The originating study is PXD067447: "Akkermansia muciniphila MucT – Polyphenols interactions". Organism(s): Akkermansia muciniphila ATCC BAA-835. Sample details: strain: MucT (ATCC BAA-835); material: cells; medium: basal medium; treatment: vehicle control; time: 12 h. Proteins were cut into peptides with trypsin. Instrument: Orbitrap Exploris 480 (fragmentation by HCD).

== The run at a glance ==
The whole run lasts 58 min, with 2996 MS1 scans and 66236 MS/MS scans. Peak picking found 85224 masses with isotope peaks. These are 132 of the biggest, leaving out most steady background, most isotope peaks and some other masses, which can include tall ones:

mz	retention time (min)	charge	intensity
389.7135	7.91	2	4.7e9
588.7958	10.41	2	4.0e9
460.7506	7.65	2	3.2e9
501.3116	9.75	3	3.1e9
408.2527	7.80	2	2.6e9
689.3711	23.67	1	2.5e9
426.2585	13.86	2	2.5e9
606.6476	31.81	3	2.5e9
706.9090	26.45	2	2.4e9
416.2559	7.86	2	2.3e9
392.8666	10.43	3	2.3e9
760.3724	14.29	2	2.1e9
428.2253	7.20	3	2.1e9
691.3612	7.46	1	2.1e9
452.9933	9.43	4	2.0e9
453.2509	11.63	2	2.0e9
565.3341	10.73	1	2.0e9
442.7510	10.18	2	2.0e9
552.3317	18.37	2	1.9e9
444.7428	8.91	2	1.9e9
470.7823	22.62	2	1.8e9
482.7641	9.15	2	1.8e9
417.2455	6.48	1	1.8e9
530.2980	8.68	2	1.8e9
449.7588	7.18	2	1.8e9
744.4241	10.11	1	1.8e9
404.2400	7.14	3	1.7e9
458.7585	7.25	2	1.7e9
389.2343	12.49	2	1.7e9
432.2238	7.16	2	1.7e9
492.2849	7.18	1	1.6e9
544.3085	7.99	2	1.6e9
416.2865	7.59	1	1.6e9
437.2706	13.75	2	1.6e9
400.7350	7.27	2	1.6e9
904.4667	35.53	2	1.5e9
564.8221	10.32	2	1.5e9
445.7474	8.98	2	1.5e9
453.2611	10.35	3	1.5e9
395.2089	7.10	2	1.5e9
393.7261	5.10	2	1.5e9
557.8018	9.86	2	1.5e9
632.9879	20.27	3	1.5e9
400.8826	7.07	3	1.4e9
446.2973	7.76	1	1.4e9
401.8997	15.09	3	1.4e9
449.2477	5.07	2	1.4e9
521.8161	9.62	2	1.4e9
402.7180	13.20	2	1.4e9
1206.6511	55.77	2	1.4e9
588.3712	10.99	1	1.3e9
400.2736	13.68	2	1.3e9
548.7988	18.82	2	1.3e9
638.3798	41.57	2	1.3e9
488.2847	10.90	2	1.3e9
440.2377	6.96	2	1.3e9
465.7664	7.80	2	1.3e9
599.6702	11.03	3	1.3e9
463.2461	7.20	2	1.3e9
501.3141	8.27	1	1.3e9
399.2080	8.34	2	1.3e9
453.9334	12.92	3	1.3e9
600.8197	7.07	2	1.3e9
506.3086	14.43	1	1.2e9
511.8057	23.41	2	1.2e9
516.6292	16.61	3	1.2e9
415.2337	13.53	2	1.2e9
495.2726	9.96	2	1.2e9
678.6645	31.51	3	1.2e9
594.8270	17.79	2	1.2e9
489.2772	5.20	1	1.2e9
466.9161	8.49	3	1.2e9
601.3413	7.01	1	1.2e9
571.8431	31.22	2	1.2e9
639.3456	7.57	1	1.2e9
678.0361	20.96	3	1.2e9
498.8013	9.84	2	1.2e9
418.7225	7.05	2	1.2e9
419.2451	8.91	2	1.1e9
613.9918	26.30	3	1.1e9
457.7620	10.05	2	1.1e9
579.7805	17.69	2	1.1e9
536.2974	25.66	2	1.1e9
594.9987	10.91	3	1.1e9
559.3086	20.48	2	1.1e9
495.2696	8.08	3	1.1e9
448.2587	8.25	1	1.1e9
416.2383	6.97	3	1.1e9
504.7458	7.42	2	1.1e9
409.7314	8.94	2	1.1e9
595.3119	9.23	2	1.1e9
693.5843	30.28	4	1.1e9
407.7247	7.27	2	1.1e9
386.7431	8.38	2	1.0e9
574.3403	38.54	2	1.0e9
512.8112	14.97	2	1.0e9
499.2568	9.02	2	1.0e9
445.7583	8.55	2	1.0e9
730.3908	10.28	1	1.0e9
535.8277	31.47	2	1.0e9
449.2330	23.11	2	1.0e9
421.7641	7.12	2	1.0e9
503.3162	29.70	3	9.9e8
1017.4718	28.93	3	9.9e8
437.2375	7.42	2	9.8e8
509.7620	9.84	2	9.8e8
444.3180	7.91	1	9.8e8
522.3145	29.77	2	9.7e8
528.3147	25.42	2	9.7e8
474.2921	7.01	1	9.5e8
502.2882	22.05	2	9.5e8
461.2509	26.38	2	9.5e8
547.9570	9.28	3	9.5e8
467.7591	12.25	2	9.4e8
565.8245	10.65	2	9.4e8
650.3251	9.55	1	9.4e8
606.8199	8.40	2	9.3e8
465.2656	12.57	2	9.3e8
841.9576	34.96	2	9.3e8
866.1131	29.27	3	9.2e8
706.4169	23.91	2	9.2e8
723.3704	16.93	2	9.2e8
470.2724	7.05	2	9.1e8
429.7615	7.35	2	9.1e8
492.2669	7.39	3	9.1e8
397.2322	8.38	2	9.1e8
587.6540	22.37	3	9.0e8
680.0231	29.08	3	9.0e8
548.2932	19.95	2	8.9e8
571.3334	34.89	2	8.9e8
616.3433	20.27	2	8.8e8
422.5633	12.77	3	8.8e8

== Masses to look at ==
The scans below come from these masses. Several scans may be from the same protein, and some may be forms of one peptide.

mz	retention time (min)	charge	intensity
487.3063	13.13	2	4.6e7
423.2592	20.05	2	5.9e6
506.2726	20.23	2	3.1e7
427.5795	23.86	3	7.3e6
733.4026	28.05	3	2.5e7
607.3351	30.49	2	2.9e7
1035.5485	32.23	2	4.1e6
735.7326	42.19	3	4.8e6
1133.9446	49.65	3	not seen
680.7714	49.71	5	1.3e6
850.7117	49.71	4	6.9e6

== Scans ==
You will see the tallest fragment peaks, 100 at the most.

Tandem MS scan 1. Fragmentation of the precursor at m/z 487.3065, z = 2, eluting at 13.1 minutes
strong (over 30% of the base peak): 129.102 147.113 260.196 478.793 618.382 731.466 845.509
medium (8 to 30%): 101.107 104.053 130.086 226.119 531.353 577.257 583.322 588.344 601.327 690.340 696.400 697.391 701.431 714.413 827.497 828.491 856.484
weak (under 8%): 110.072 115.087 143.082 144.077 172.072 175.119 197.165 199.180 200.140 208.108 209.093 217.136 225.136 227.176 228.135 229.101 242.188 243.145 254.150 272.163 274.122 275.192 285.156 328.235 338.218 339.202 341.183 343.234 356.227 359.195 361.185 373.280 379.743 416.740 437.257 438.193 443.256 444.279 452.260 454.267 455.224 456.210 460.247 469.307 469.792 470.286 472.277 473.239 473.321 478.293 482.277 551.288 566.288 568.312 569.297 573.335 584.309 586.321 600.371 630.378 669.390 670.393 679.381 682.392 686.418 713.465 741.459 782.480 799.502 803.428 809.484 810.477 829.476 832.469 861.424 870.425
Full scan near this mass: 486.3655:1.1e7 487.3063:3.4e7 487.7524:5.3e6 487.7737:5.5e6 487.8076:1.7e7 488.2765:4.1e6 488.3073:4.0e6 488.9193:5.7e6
Putative IDs:
- KNLSGTILK (near certain)
Source protein: nucleoside-diphosphate kinase (Amuc_1580, B2ULL3)
Assigned peaks:
* 129.102 = y1-H2O+
* 845.509 = y8+
* 731.466 = y7+
* 147.113 = y1+
* 478.793 = p-NH3++
* 618.382 = y6+
* 260.196 = y2+
* 714.413 = b7+
* 130.086 = y1-NH3+
* 827.497 = b8+
* 601.327 = b6+
* 226.119 = b2-NH3+
* 828.491 = y8-NH3+
* 696.400 = b7-H2O+
* 697.391 = b7-NH3+
* 531.353 = y5+
* 101.107 = a1+
* 583.322 = b6-H2O+
* 227.176 = int. IL
* 356.227 = b3+
* 359.195 = int. LSGT
* 243.145 = b2+
* 478.293 = p-H2O++
* 373.280 = y3+
* 810.477 = b8-NH3+
* 242.188 = y2-H2O+
* 584.309 = b6-NH3+
* 686.418 = a7+
* 809.484 = b8-H2O+
* 600.371 = y6-H2O+
* 338.218 = b3-H2O+
* 339.202 = b3-NH3+
* 228.135 = int. NL
* 200.140 = int. NL-CO
* 199.180 = int. IL-CO
* 799.502 = a8+
* 328.235 = a3+
* 573.335 = a6+
* 225.136 = b2-H2O+
* 482.277 = b5-H2O+
* 443.256 = b4+
Likely co-fragmented peptide: NGIITDGER, charge 2, m/z 487.75; its peaks: b2+ 172.072, y1+ 175.119, b3+ 285.156, y3+ 361.185, y5+ 577.257, y6+ 690.340, y7+ 803.428

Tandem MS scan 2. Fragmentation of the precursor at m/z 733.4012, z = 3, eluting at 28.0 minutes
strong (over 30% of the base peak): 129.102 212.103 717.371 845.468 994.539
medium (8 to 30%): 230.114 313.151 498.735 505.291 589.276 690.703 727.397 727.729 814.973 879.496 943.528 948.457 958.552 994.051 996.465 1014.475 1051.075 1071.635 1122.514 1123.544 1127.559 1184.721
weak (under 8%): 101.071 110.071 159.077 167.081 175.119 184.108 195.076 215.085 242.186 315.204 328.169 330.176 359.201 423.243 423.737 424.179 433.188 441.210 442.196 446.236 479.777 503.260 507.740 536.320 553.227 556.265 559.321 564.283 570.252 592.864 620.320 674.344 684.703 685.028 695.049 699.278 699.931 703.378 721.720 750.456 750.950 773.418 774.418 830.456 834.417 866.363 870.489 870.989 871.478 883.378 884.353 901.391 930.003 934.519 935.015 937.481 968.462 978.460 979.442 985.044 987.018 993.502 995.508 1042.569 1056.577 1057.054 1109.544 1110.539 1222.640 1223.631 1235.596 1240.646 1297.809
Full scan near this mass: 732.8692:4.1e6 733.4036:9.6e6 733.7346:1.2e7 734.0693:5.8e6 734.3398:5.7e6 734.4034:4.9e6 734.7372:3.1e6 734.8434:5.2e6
Putative IDs:
- PNTQEETTLILLKPDCVRK (near certain)
Source protein: nucleoside-diphosphate kinase (Amuc_1580, B2ULL3)
Assigned peaks:
* 717.371 = y6+
* 129.102 = y1-H2O+
* 212.103 = b2+
* 845.468 = y7+
* 727.729 = p-NH3+++
* 994.051 = y17++
* 958.552 = y8+
* 879.496 = y15++
* 1071.635 = y9+
* 1051.075 = y18++
* 727.397 = p-H2O+++
* 943.528 = y16++
* 1014.475 = b9+
* 814.973 = y14++
* 313.151 = b3+
* 230.114 = int. TQ
* 1127.559 = b10+
* 505.291 = y4+
* 1184.721 = y10+
* 996.465 = b9-H2O+
* 184.108 = a2+
* 901.391 = b8+
* 750.456 = y13++
* 883.378 = b8-H2O+
* 935.015 = y16-NH3++
* 242.186 = int. LK
* 441.210 = b4+
* 536.320 = y9++
* 1240.646 = b11+
* 1110.539 = b10-NH3+
* 570.252 = b5+
* 592.864 = y10++
* 870.989 = y15-NH3++
* 1109.544 = b10-H2O+
* 985.044 = y17-H2O++
* 424.179 = b4-NH3+
* 870.489 = y15-H2O++
* 1297.809 = y11+
* 1222.640 = b11-H2O+
* 620.320 = y5+
* 479.777 = y8++
* 101.071 = immonium Q
* 699.931 = y12++
* 195.076 = b2-NH3+
* 934.519 = y16-H2O++
* 553.227 = b5-NH3+

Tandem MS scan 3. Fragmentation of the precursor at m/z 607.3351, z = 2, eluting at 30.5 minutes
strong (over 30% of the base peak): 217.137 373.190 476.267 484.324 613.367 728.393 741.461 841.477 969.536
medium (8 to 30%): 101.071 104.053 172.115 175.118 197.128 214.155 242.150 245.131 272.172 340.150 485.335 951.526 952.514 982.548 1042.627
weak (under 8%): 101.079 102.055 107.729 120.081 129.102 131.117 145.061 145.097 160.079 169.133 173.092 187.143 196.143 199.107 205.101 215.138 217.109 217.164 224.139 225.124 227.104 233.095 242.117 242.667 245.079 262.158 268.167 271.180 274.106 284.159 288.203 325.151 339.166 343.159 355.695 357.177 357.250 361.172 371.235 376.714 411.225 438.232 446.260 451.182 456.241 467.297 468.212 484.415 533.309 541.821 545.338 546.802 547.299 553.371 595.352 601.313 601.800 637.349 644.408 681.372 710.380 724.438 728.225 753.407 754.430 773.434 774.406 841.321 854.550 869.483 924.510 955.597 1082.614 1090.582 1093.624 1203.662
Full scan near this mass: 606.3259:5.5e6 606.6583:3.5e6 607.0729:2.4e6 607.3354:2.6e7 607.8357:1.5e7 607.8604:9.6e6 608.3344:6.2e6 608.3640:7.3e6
Putative IDs:
- MIQLDEPVLR (near certain)
Source protein: nucleoside-diphosphate kinase (Amuc_1580, B2ULL3)
Assigned peaks:
* 217.137 = a2+
* 969.536 = y8+
* 841.477 = y7+
* 728.393 = y6+
* 484.324 = y4+
* 476.267 = y8-H2O++
* 613.367 = y5+
* 373.190 = b3+
* 101.071 = immonium Q
* 952.514 = y8-NH3+
* 245.131 = b2+
* 104.053 = immonium M
* 175.118 = y1+
* 242.150 = int. IQ
* 951.526 = y8-H2O+
* 214.155 = int. IQ-CO
* 197.128 = int. PV
* 245.079 = int. DE
* 1082.614 = y9+
* 595.352 = y5-H2O+
* 467.297 = y4-NH3+
* 102.055 = immonium E
* 288.203 = y2+
* 357.177 = int. QLD
* 169.133 = int. PV-CO
* 710.380 = y6-H2O+
* 355.695 = y6-H2O++
* 271.180 = y2-NH3+
* 227.104 = int. EP
* 199.107 = int. EP-CO
Likely co-fragmented peptide: TASTLPVISGLR, charge 2, m/z 607.86; its peaks: b2+ 173.092, b4+ 361.172, y5+ 545.338, y6+ 644.408, y7+ 741.461, y8+ 854.550, y9+ 955.597, y10+ 1042.627

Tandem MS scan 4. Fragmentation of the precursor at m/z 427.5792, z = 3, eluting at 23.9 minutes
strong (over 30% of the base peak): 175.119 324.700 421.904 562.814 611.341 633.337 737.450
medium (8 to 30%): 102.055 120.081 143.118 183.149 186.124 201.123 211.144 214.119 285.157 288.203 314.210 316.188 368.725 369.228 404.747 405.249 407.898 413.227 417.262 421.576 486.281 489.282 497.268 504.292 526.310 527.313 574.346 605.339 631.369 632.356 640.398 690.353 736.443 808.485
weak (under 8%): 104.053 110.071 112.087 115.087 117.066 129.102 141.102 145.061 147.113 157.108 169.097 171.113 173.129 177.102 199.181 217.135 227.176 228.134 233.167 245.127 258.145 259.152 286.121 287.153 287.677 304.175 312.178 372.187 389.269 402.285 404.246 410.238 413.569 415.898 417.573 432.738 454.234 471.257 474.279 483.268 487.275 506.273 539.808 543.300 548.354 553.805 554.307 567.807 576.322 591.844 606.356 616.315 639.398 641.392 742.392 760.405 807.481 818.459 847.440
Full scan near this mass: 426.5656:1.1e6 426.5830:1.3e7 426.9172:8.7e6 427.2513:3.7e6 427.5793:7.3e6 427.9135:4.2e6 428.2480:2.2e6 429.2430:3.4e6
Putative IDs:
- RFLSEGFRLR (near certain)
Source protein: nucleoside-diphosphate kinase (Amuc_1580, B2ULL3)
Assigned peaks:
* 421.904 = p-NH3+++
* 324.700 = y5++
* 562.814 = y9++
* 175.119 = y1+
* 633.337 = b5+
* 120.081 = immonium F
* 631.369 = y5-NH3+
* 504.292 = b4+
* 497.268 = b8++
* 102.055 = immonium E
* 201.123 = int. LS
* 417.262 = b3+
* 489.282 = y8++
* 605.339 = a5+
* 421.576 = p-H2O+++
* 486.281 = b4-H2O+
* 574.346 = y4-NH3+
* 288.203 = y2+
* 690.353 = b6+
* 316.188 = y5-NH3++
* 304.175 = b2+
* 847.440 = y7-NH3+
* 760.405 = y6-NH3+
* 112.087 = immonium R-NH3
* 554.307 = y9-NH3++
* 173.129 = int. LS-CO
* 432.738 = y7++
* 157.108 = y1-H2O+
* 553.805 = b9++
* 287.677 = y4-NH3++
* 389.269 = a3+
* 616.315 = b5-NH3+
* 474.279 = int. GFRL
* 287.153 = b2-NH3+
Likely co-fragmented peptide: SGLNVAPIITHR, charge 3, m/z 426.58; its peaks: b2+ 145.061, b3+ 258.145, y2+ 312.178, b4+ 372.187, y3+ 413.227, b5+ 471.257, y4+ 526.310, y5+ 639.398, y6+ 736.443, y7+ 807.481

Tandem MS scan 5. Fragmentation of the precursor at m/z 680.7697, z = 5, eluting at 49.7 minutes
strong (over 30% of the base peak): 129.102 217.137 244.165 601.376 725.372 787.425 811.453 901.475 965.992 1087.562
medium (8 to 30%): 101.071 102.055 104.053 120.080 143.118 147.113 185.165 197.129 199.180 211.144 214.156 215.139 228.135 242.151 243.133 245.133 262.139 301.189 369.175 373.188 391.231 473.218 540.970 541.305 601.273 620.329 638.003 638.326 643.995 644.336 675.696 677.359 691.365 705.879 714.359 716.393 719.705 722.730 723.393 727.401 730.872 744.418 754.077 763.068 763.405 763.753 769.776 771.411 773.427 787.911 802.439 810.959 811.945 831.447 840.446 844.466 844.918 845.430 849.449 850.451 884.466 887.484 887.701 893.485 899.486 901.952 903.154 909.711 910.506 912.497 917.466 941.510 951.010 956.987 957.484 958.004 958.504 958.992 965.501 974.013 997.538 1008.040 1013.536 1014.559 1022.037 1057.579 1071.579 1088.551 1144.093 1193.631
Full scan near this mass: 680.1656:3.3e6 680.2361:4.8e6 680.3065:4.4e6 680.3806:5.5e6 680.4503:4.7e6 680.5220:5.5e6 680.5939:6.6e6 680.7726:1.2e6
Putative IDs:
- MIQLDEPVLREHYAHILDLVINGEPLFPK (very likely)
Source protein: nucleoside-diphosphate kinase (Amuc_1580, B2ULL3)
Assigned peaks:
* 129.102 = y1-H2O+
* 601.376 = y5+
* 217.137 = a2+
* 901.475 = y8+
* 725.372 = b18+++
* 787.425 = y7+
* 244.165 = y2+
* 1087.562 = b18++
* 301.189 = y5++
* 373.188 = b3+
* 245.133 = b2+
* 104.053 = immonium M
* 102.055 = immonium E
* 1144.093 = b19++
* 763.405 = b19+++ M+1
* 120.080 = immonium F
* 101.071 = immonium Q
* 391.231 = y3+
* 1193.631 = b20++
* 1014.559 = y9+
* 997.538 = y9-NH3+
* 763.068 = b19+++
* 844.466 = y15-NH3++
* 147.113 = y1+
* 677.359 = p-NH3^5

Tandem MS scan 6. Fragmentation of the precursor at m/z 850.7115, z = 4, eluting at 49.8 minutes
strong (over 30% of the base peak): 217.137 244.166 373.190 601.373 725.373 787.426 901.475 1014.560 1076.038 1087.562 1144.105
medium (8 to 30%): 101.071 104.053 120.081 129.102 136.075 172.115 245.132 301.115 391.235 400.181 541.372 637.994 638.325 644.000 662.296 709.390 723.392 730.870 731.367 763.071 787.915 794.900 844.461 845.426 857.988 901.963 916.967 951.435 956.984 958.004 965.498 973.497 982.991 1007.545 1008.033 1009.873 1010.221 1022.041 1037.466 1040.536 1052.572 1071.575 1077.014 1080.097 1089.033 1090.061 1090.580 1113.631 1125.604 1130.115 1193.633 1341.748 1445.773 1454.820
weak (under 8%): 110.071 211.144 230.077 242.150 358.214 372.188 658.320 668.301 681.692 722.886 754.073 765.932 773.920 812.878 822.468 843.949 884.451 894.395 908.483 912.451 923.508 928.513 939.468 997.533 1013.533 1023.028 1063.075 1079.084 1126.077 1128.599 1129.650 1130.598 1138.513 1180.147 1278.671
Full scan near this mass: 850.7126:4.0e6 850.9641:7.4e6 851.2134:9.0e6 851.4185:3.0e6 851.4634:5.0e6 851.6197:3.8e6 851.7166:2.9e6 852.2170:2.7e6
Same neutral mass as scan 5, in a different charge state and at about the same time. Shared peaks include that scan's b19+++, b20++, y2+, y3+, y5+, y7+, y8+ and y9+.
Putative IDs:
- MIQLDEPVLREHYAHILDLVINGEPLFPK (near certain)
Source protein: nucleoside-diphosphate kinase (Amuc_1580, B2ULL3)
Assigned peaks:
* 217.137 = a2+
* 901.475 = y8+
* 1014.560 = y9+
* 787.426 = y7+
* 244.166 = y2+
* 601.373 = y5+
* 1087.562 = b18++
* 1144.105 = b19++
* 725.373 = b18+++
* 373.190 = b3+
* 245.132 = b2+
* 1193.633 = b20++
* 844.461 = y15-NH3++
* 104.053 = immonium M
* 301.115 = int. NGE
* 916.967 = b15++
* 1113.631 = y10+
* 101.071 = immonium Q
* 391.235 = y3+
* 129.102 = y1-H2O+
* 1052.572 = y27+++
* 973.497 = b16++
* 731.367 = b12++
* 120.081 = immonium F
* 1341.748 = y12+
* 763.071 = b19+++
* 136.075 = immonium Y
* 1454.820 = y13+
* 1009.873 = y26+++
* 242.150 = int. IQ
* 211.144 = int. PL
* 110.071 = immonium H
* 884.451 = y8-NH3+
* 358.214 = int. PLF
* 997.533 = y9-NH3+

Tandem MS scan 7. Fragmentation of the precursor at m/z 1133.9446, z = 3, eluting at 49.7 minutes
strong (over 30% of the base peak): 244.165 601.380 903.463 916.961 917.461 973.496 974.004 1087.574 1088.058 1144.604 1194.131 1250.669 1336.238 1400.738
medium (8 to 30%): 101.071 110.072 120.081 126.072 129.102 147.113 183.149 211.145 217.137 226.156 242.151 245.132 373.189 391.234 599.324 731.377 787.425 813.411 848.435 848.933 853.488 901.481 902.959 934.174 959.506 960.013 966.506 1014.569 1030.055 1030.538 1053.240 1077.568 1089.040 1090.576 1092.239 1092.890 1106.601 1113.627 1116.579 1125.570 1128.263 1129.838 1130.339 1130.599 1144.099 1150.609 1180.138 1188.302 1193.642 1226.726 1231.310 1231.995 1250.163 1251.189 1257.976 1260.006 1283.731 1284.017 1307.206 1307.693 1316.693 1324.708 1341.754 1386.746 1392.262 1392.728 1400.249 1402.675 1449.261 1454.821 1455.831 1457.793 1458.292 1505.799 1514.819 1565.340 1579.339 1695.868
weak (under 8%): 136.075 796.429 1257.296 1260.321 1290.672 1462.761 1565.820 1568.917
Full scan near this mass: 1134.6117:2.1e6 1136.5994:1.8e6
Same neutral mass as scan 5, in a different charge state and at about the same time. Recurring here: that scan's b20++, y1+, y2+, y3+, y5+, y7+, y8+ and y9+.
Putative IDs:
- MIQLDEPVLREHYAHILDLVINGEPLFPK (near certain)
Source protein: nucleoside-diphosphate kinase (Amuc_1580, B2ULL3)
Assigned peaks:
* 244.165 = y2+
* 917.461 = b15++ M+1
* 601.380 = y5+
* 1144.604 = b19++ M+1
* 916.961 = b15++
* 974.004 = b16++ M+1
* 1087.574 = b18++
* 973.496 = b16++
* 1014.569 = y9+
* 1455.831 = y13+ M+1
* 217.137 = a2+
* 391.234 = y3+
* 373.189 = b3+
* 1193.642 = b20++
* 129.102 = y1-H2O+
* 1144.099 = b19++
* 901.481 = y8+
* 1341.754 = y12+
* 1505.799 = y26-NH3++
* 1113.627 = y10+
* 1458.292 = y25++ M+1
* 1454.821 = y13+
* 848.933 = b14++ M+1
* 1400.249 = b24++
* 226.156 = y2-H2O+
* 1030.055 = b17++
* 787.425 = y7+
* 848.435 = b14++
* 1226.726 = y11+
* 120.081 = immonium F
* 147.113 = y1+
* 1695.868 = b14+
* 101.071 = immonium Q
* 1128.263 = p-NH3+++
* 110.072 = immonium H
* 1307.206 = b22++
* 1457.793 = y25++
* 1449.261 = y25-NH3++
* 731.377 = b12++
* 1324.708 = b11+
* 1250.163 = b21++
* 245.132 = b2+
* 136.075 = immonium Y

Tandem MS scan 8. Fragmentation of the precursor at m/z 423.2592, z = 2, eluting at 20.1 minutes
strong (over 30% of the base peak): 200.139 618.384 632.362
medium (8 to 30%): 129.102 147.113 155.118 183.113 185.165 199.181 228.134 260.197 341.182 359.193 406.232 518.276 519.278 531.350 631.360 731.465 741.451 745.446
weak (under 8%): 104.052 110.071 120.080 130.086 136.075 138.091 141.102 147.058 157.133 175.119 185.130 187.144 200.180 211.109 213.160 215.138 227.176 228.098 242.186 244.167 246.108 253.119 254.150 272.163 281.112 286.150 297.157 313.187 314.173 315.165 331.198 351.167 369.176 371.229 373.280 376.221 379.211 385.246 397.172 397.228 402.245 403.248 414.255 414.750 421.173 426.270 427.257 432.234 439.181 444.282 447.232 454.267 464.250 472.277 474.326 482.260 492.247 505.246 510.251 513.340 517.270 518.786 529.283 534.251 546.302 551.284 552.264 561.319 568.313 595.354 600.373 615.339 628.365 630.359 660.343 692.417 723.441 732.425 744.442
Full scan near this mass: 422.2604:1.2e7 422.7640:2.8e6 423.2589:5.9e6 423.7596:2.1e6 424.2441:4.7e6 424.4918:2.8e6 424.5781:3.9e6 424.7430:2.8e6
Against scan 1, the neutral mass is about 128.09 Da lighter. Shared peaks include scan 1's y1+, y2+, y3+, y5+, y6+ and y7+. Moved by the same mass: scan 1's b3+ to 228.134 (b2+ here), b4+ to 315.165 (b3+ here).
Putative IDs:
- NLSGTILK (near certain)
Source protein: nucleoside-diphosphate kinase (Amuc_1580, B2ULL3)
Assigned peaks:
* 618.384 = y6+
* 200.139 = a2+
* 260.197 = y2+
* 531.350 = y5+
* 147.113 = y1+
* 228.134 = b2+
* 359.193 = int. LSGT
* 129.102 = y1-H2O+
* 731.465 = y7+
* 199.181 = int. IL-CO
* 246.108 = int. SGT
* 373.280 = y3+
* 130.086 = y1-NH3+
* 600.373 = y6-H2O+
* 211.109 = b2-NH3+
* 254.150 = int. GTI-H2O
* 474.326 = y4+
* 242.186 = y2-H2O+
* 227.176 = int. IL
* 228.098 = int. SGT-H2O
* 315.165 = b3+
* 272.163 = int. GTI
* 414.255 = p-H2O++
* 568.313 = b6-H2O+
* 513.340 = y5-H2O+
* 297.157 = b3-H2O+
* 187.144 = int. TI-CO
* 385.246 = int. GTIL
* 215.138 = int. TI

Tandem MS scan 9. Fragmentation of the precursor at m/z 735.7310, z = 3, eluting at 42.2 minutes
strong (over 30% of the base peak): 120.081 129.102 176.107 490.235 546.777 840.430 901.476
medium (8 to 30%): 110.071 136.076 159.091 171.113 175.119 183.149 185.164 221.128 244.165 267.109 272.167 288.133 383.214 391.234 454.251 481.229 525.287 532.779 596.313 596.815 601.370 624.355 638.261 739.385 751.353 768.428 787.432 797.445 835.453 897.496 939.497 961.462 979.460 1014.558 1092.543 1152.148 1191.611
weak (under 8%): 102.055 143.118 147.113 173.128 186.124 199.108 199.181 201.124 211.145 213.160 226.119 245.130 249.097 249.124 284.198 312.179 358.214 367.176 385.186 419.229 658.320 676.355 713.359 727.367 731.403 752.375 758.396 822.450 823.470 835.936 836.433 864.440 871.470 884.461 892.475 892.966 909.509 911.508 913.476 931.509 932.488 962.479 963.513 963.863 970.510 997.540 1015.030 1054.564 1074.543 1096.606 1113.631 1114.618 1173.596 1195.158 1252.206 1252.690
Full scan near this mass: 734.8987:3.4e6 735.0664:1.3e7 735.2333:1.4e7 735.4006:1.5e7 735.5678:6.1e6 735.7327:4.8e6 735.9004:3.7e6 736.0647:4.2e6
Compared with scan 7, the neutral mass is about 1194.64 Da lighter. Recurring here: that scan's y1+, y2+, y3+, y5+, y7+, y8+, y9+ and y10+. Moved by the same mass, divided by the ion's charge: that scan's b19++ to 546.777 (b9++ here), b20++ to 596.313 (b10++ here).
Putative IDs:
- EHYAHILDLVINGEPLFPK (near certain)
Source protein: nucleoside-diphosphate kinase (Amuc_1580, B2ULL3)
Assigned peaks:
* 120.081 = immonium F
* 129.102 = y1-H2O+
* 490.235 = b8++
* 901.476 = y8+
* 546.777 = b9++
* 481.229 = b8-H2O++
* 1014.558 = y9+
* 601.370 = y5+
* 1092.543 = b9+
* 244.165 = y2+
* 979.460 = b8+
* 787.432 = y7+
* 1191.611 = b10+
* 110.071 = immonium H
* 136.076 = immonium Y
* 391.234 = y3+
* 185.164 = int. LV-CO
* 638.261 = b5+
* 961.462 = b8-H2O+
* 267.109 = b2+
* 183.149 = int. PL-CO
* 596.815 = b10++ M+1
* 751.353 = b6+
* 596.313 = b10++
* 358.214 = int. PLF
* 1113.631 = y10+
* 367.176 = b6-H2O++
* 245.130 = int. FP
* 211.145 = int. PL
* 884.461 = y8-NH3+
* 213.160 = int. LV
* 1096.606 = y10-NH3+
* 147.113 = y1+
* 864.440 = b7+
* 249.097 = b2-H2O+
* 997.540 = y9-NH3+
* 1173.596 = b10-H2O+
* 1074.543 = b9-H2O+
* 102.055 = a1+

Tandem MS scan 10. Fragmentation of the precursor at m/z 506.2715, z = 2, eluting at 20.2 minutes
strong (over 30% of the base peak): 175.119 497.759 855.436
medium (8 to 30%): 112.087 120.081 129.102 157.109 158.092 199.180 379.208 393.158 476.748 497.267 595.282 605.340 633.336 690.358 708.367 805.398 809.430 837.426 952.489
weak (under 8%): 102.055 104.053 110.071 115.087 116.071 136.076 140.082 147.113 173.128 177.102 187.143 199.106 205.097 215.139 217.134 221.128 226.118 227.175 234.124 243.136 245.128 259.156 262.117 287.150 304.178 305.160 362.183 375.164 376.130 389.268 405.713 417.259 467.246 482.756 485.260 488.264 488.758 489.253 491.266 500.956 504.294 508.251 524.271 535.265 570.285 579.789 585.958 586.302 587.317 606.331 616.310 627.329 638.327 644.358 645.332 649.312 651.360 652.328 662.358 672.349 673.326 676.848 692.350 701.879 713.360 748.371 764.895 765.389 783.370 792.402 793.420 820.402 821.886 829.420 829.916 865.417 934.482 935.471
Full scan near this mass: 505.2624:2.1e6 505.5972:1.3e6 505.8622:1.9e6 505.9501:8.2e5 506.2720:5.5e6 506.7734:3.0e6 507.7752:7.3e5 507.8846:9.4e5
Relative to scan 4, this peptide measures about 269.19 Da lighter. Shared peaks include that scan's b2+, b3+, b4+, b5+, b6+ and y1+.
Putative IDs:
- RFLSEGFR (near certain)
Source protein: nucleoside-diphosphate kinase (Amuc_1580, B2ULL3)
Assigned peaks:
* 497.759 = p-NH3++
* 855.436 = y7+
* 175.119 = y1+
* 690.358 = b6+
* 120.081 = immonium F
* 633.336 = b5+
* 379.208 = y3+
* 708.367 = y6+
* 837.426 = b7+
* 809.430 = a7+
* 158.092 = y1-NH3+
* 497.267 = p-H2O++
* 112.087 = immonium R-NH3
* 605.340 = a5+
* 595.282 = y5+
* 157.109 = y1-H2O+
* 616.310 = b5-NH3+
* 305.160 = y2-NH3+
* 673.326 = b6-NH3+
* 362.183 = y3-NH3+
* 504.294 = b4+
* 820.402 = b7-NH3+
* 287.150 = b2-NH3+
* 102.055 = immonium E
* 417.259 = b3+
* 672.349 = b6-H2O+
* 304.178 = b2+
* 177.102 = int. GF-CO
* 508.251 = y4+
* 389.268 = a3+
* 662.358 = a6+
* 205.097 = int. GF

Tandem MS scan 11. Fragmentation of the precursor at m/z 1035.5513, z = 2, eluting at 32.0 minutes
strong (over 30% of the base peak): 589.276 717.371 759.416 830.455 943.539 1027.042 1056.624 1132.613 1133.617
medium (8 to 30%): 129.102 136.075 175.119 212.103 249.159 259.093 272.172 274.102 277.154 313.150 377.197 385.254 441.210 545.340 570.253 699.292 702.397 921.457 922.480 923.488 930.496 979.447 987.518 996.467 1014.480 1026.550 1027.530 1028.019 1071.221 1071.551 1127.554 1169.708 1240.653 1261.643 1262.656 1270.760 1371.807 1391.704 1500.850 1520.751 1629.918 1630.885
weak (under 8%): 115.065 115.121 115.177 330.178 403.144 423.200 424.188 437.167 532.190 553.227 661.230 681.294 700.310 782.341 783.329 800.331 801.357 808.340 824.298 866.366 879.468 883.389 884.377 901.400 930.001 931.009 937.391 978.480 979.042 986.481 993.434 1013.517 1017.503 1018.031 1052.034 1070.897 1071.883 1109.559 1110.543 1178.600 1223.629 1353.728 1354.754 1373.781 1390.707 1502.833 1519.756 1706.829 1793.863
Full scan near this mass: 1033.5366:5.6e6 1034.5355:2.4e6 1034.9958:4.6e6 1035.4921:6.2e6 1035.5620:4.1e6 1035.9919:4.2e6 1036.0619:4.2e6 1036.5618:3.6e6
Compared with scan 2, the neutral mass is about 128.09 Da lighter. The peaks in common include that scan's b2+, b3+, b4+, b5+, b8+, b9+, b10+ and b11+. Shifted by that mass: that scan's y4+ to 377.197 (y3+ here), y6+ to 589.276 (y5+ here), y7+ to 717.371 (y6+ here), y8+ to 830.455 (y7+ here), y9+ to 943.539 (y8+ here).
Putative IDs:
- PNTQEETTLILLKPDCVR (near certain)
Source protein: nucleoside-diphosphate kinase (Amuc_1580, B2ULL3)
Assigned peaks:
* 589.276 = y5+
* 943.539 = y8+
* 717.371 = y6+
* 1027.042 = p-NH3++
* 1056.624 = y9+
* 830.455 = y7+
* 1371.807 = y12+
* 1270.760 = y11+
* 377.197 = y3+
* 570.253 = b5+
* 1169.708 = y10+
* 212.103 = b2+
* 699.292 = b6+
* 1026.550 = p-H2O++
* 441.210 = b4+
* 1127.554 = b10+
* 1014.480 = b9+
* 1500.850 = y13+
* 996.467 = b9-H2O+
* 175.119 = y1+
* 313.150 = b3+
* 930.496 = y16++ M+1
* 1240.653 = b11+
* 259.093 = int. EE
* 1109.559 = b10-H2O+
* 1353.728 = b12+
* 1110.543 = b10-NH3+
* 883.389 = b8-H2O+
* 901.400 = b8+
* 930.001 = y16++
* 553.227 = b5-NH3+
* 782.341 = b7-H2O+
* 1223.629 = b11-NH3+
* 423.200 = b4-H2O+
* 424.188 = b4-NH3+
* 986.481 = a9+
* 879.468 = y15++
Likely co-fragmented peptide: IYSGEEEEPLYGPGYLPR, charge 2, m/z 1035.00; its peaks: y2+ 272.172, b2+ 277.154, y3+ 385.254, y6+ 702.397, y7+ 759.416, b7+ 808.340, y8+ 922.480, y10+ 1132.613, y12+ 1390.707

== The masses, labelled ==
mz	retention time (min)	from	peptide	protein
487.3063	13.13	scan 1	KNLSGTILK	nucleoside-diphosphate kinase (B2ULL3)
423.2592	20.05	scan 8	NLSGTILK	nucleoside-diphosphate kinase (B2ULL3)
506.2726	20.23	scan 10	RFLSEGFR	nucleoside-diphosphate kinase (B2ULL3)
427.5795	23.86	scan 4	RFLSEGFRLR	nucleoside-diphosphate kinase (B2ULL3)
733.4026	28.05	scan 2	PNTQEETTLILLKPDCVRK	nucleoside-diphosphate kinase (B2ULL3)
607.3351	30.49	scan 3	MIQLDEPVLR	nucleoside-diphosphate kinase (B2ULL3)
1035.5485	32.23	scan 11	PNTQEETTLILLKPDCVR	nucleoside-diphosphate kinase (B2ULL3)
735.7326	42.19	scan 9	EHYAHILDLVINGEPLFPK	nucleoside-diphosphate kinase (B2ULL3)
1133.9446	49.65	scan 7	MIQLDEPVLREHYAHILDLVINGEPLFPK	nucleoside-diphosphate kinase (B2ULL3)
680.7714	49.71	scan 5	MIQLDEPVLREHYAHILDLVINGEPLFPK	nucleoside-diphosphate kinase (B2ULL3)
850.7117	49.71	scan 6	MIQLDEPVLREHYAHILDLVINGEPLFPK	nucleoside-diphosphate kinase (B2ULL3)

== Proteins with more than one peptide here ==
- Scans 1, 2, 3, 4, 5, 6, 7, 8, 9, 10 and 11: 9 peptides of nucleoside-diphosphate kinase (Amuc_1580, B2ULL3). These scans cover residues 2-38 and 42-70 of its 151 residues.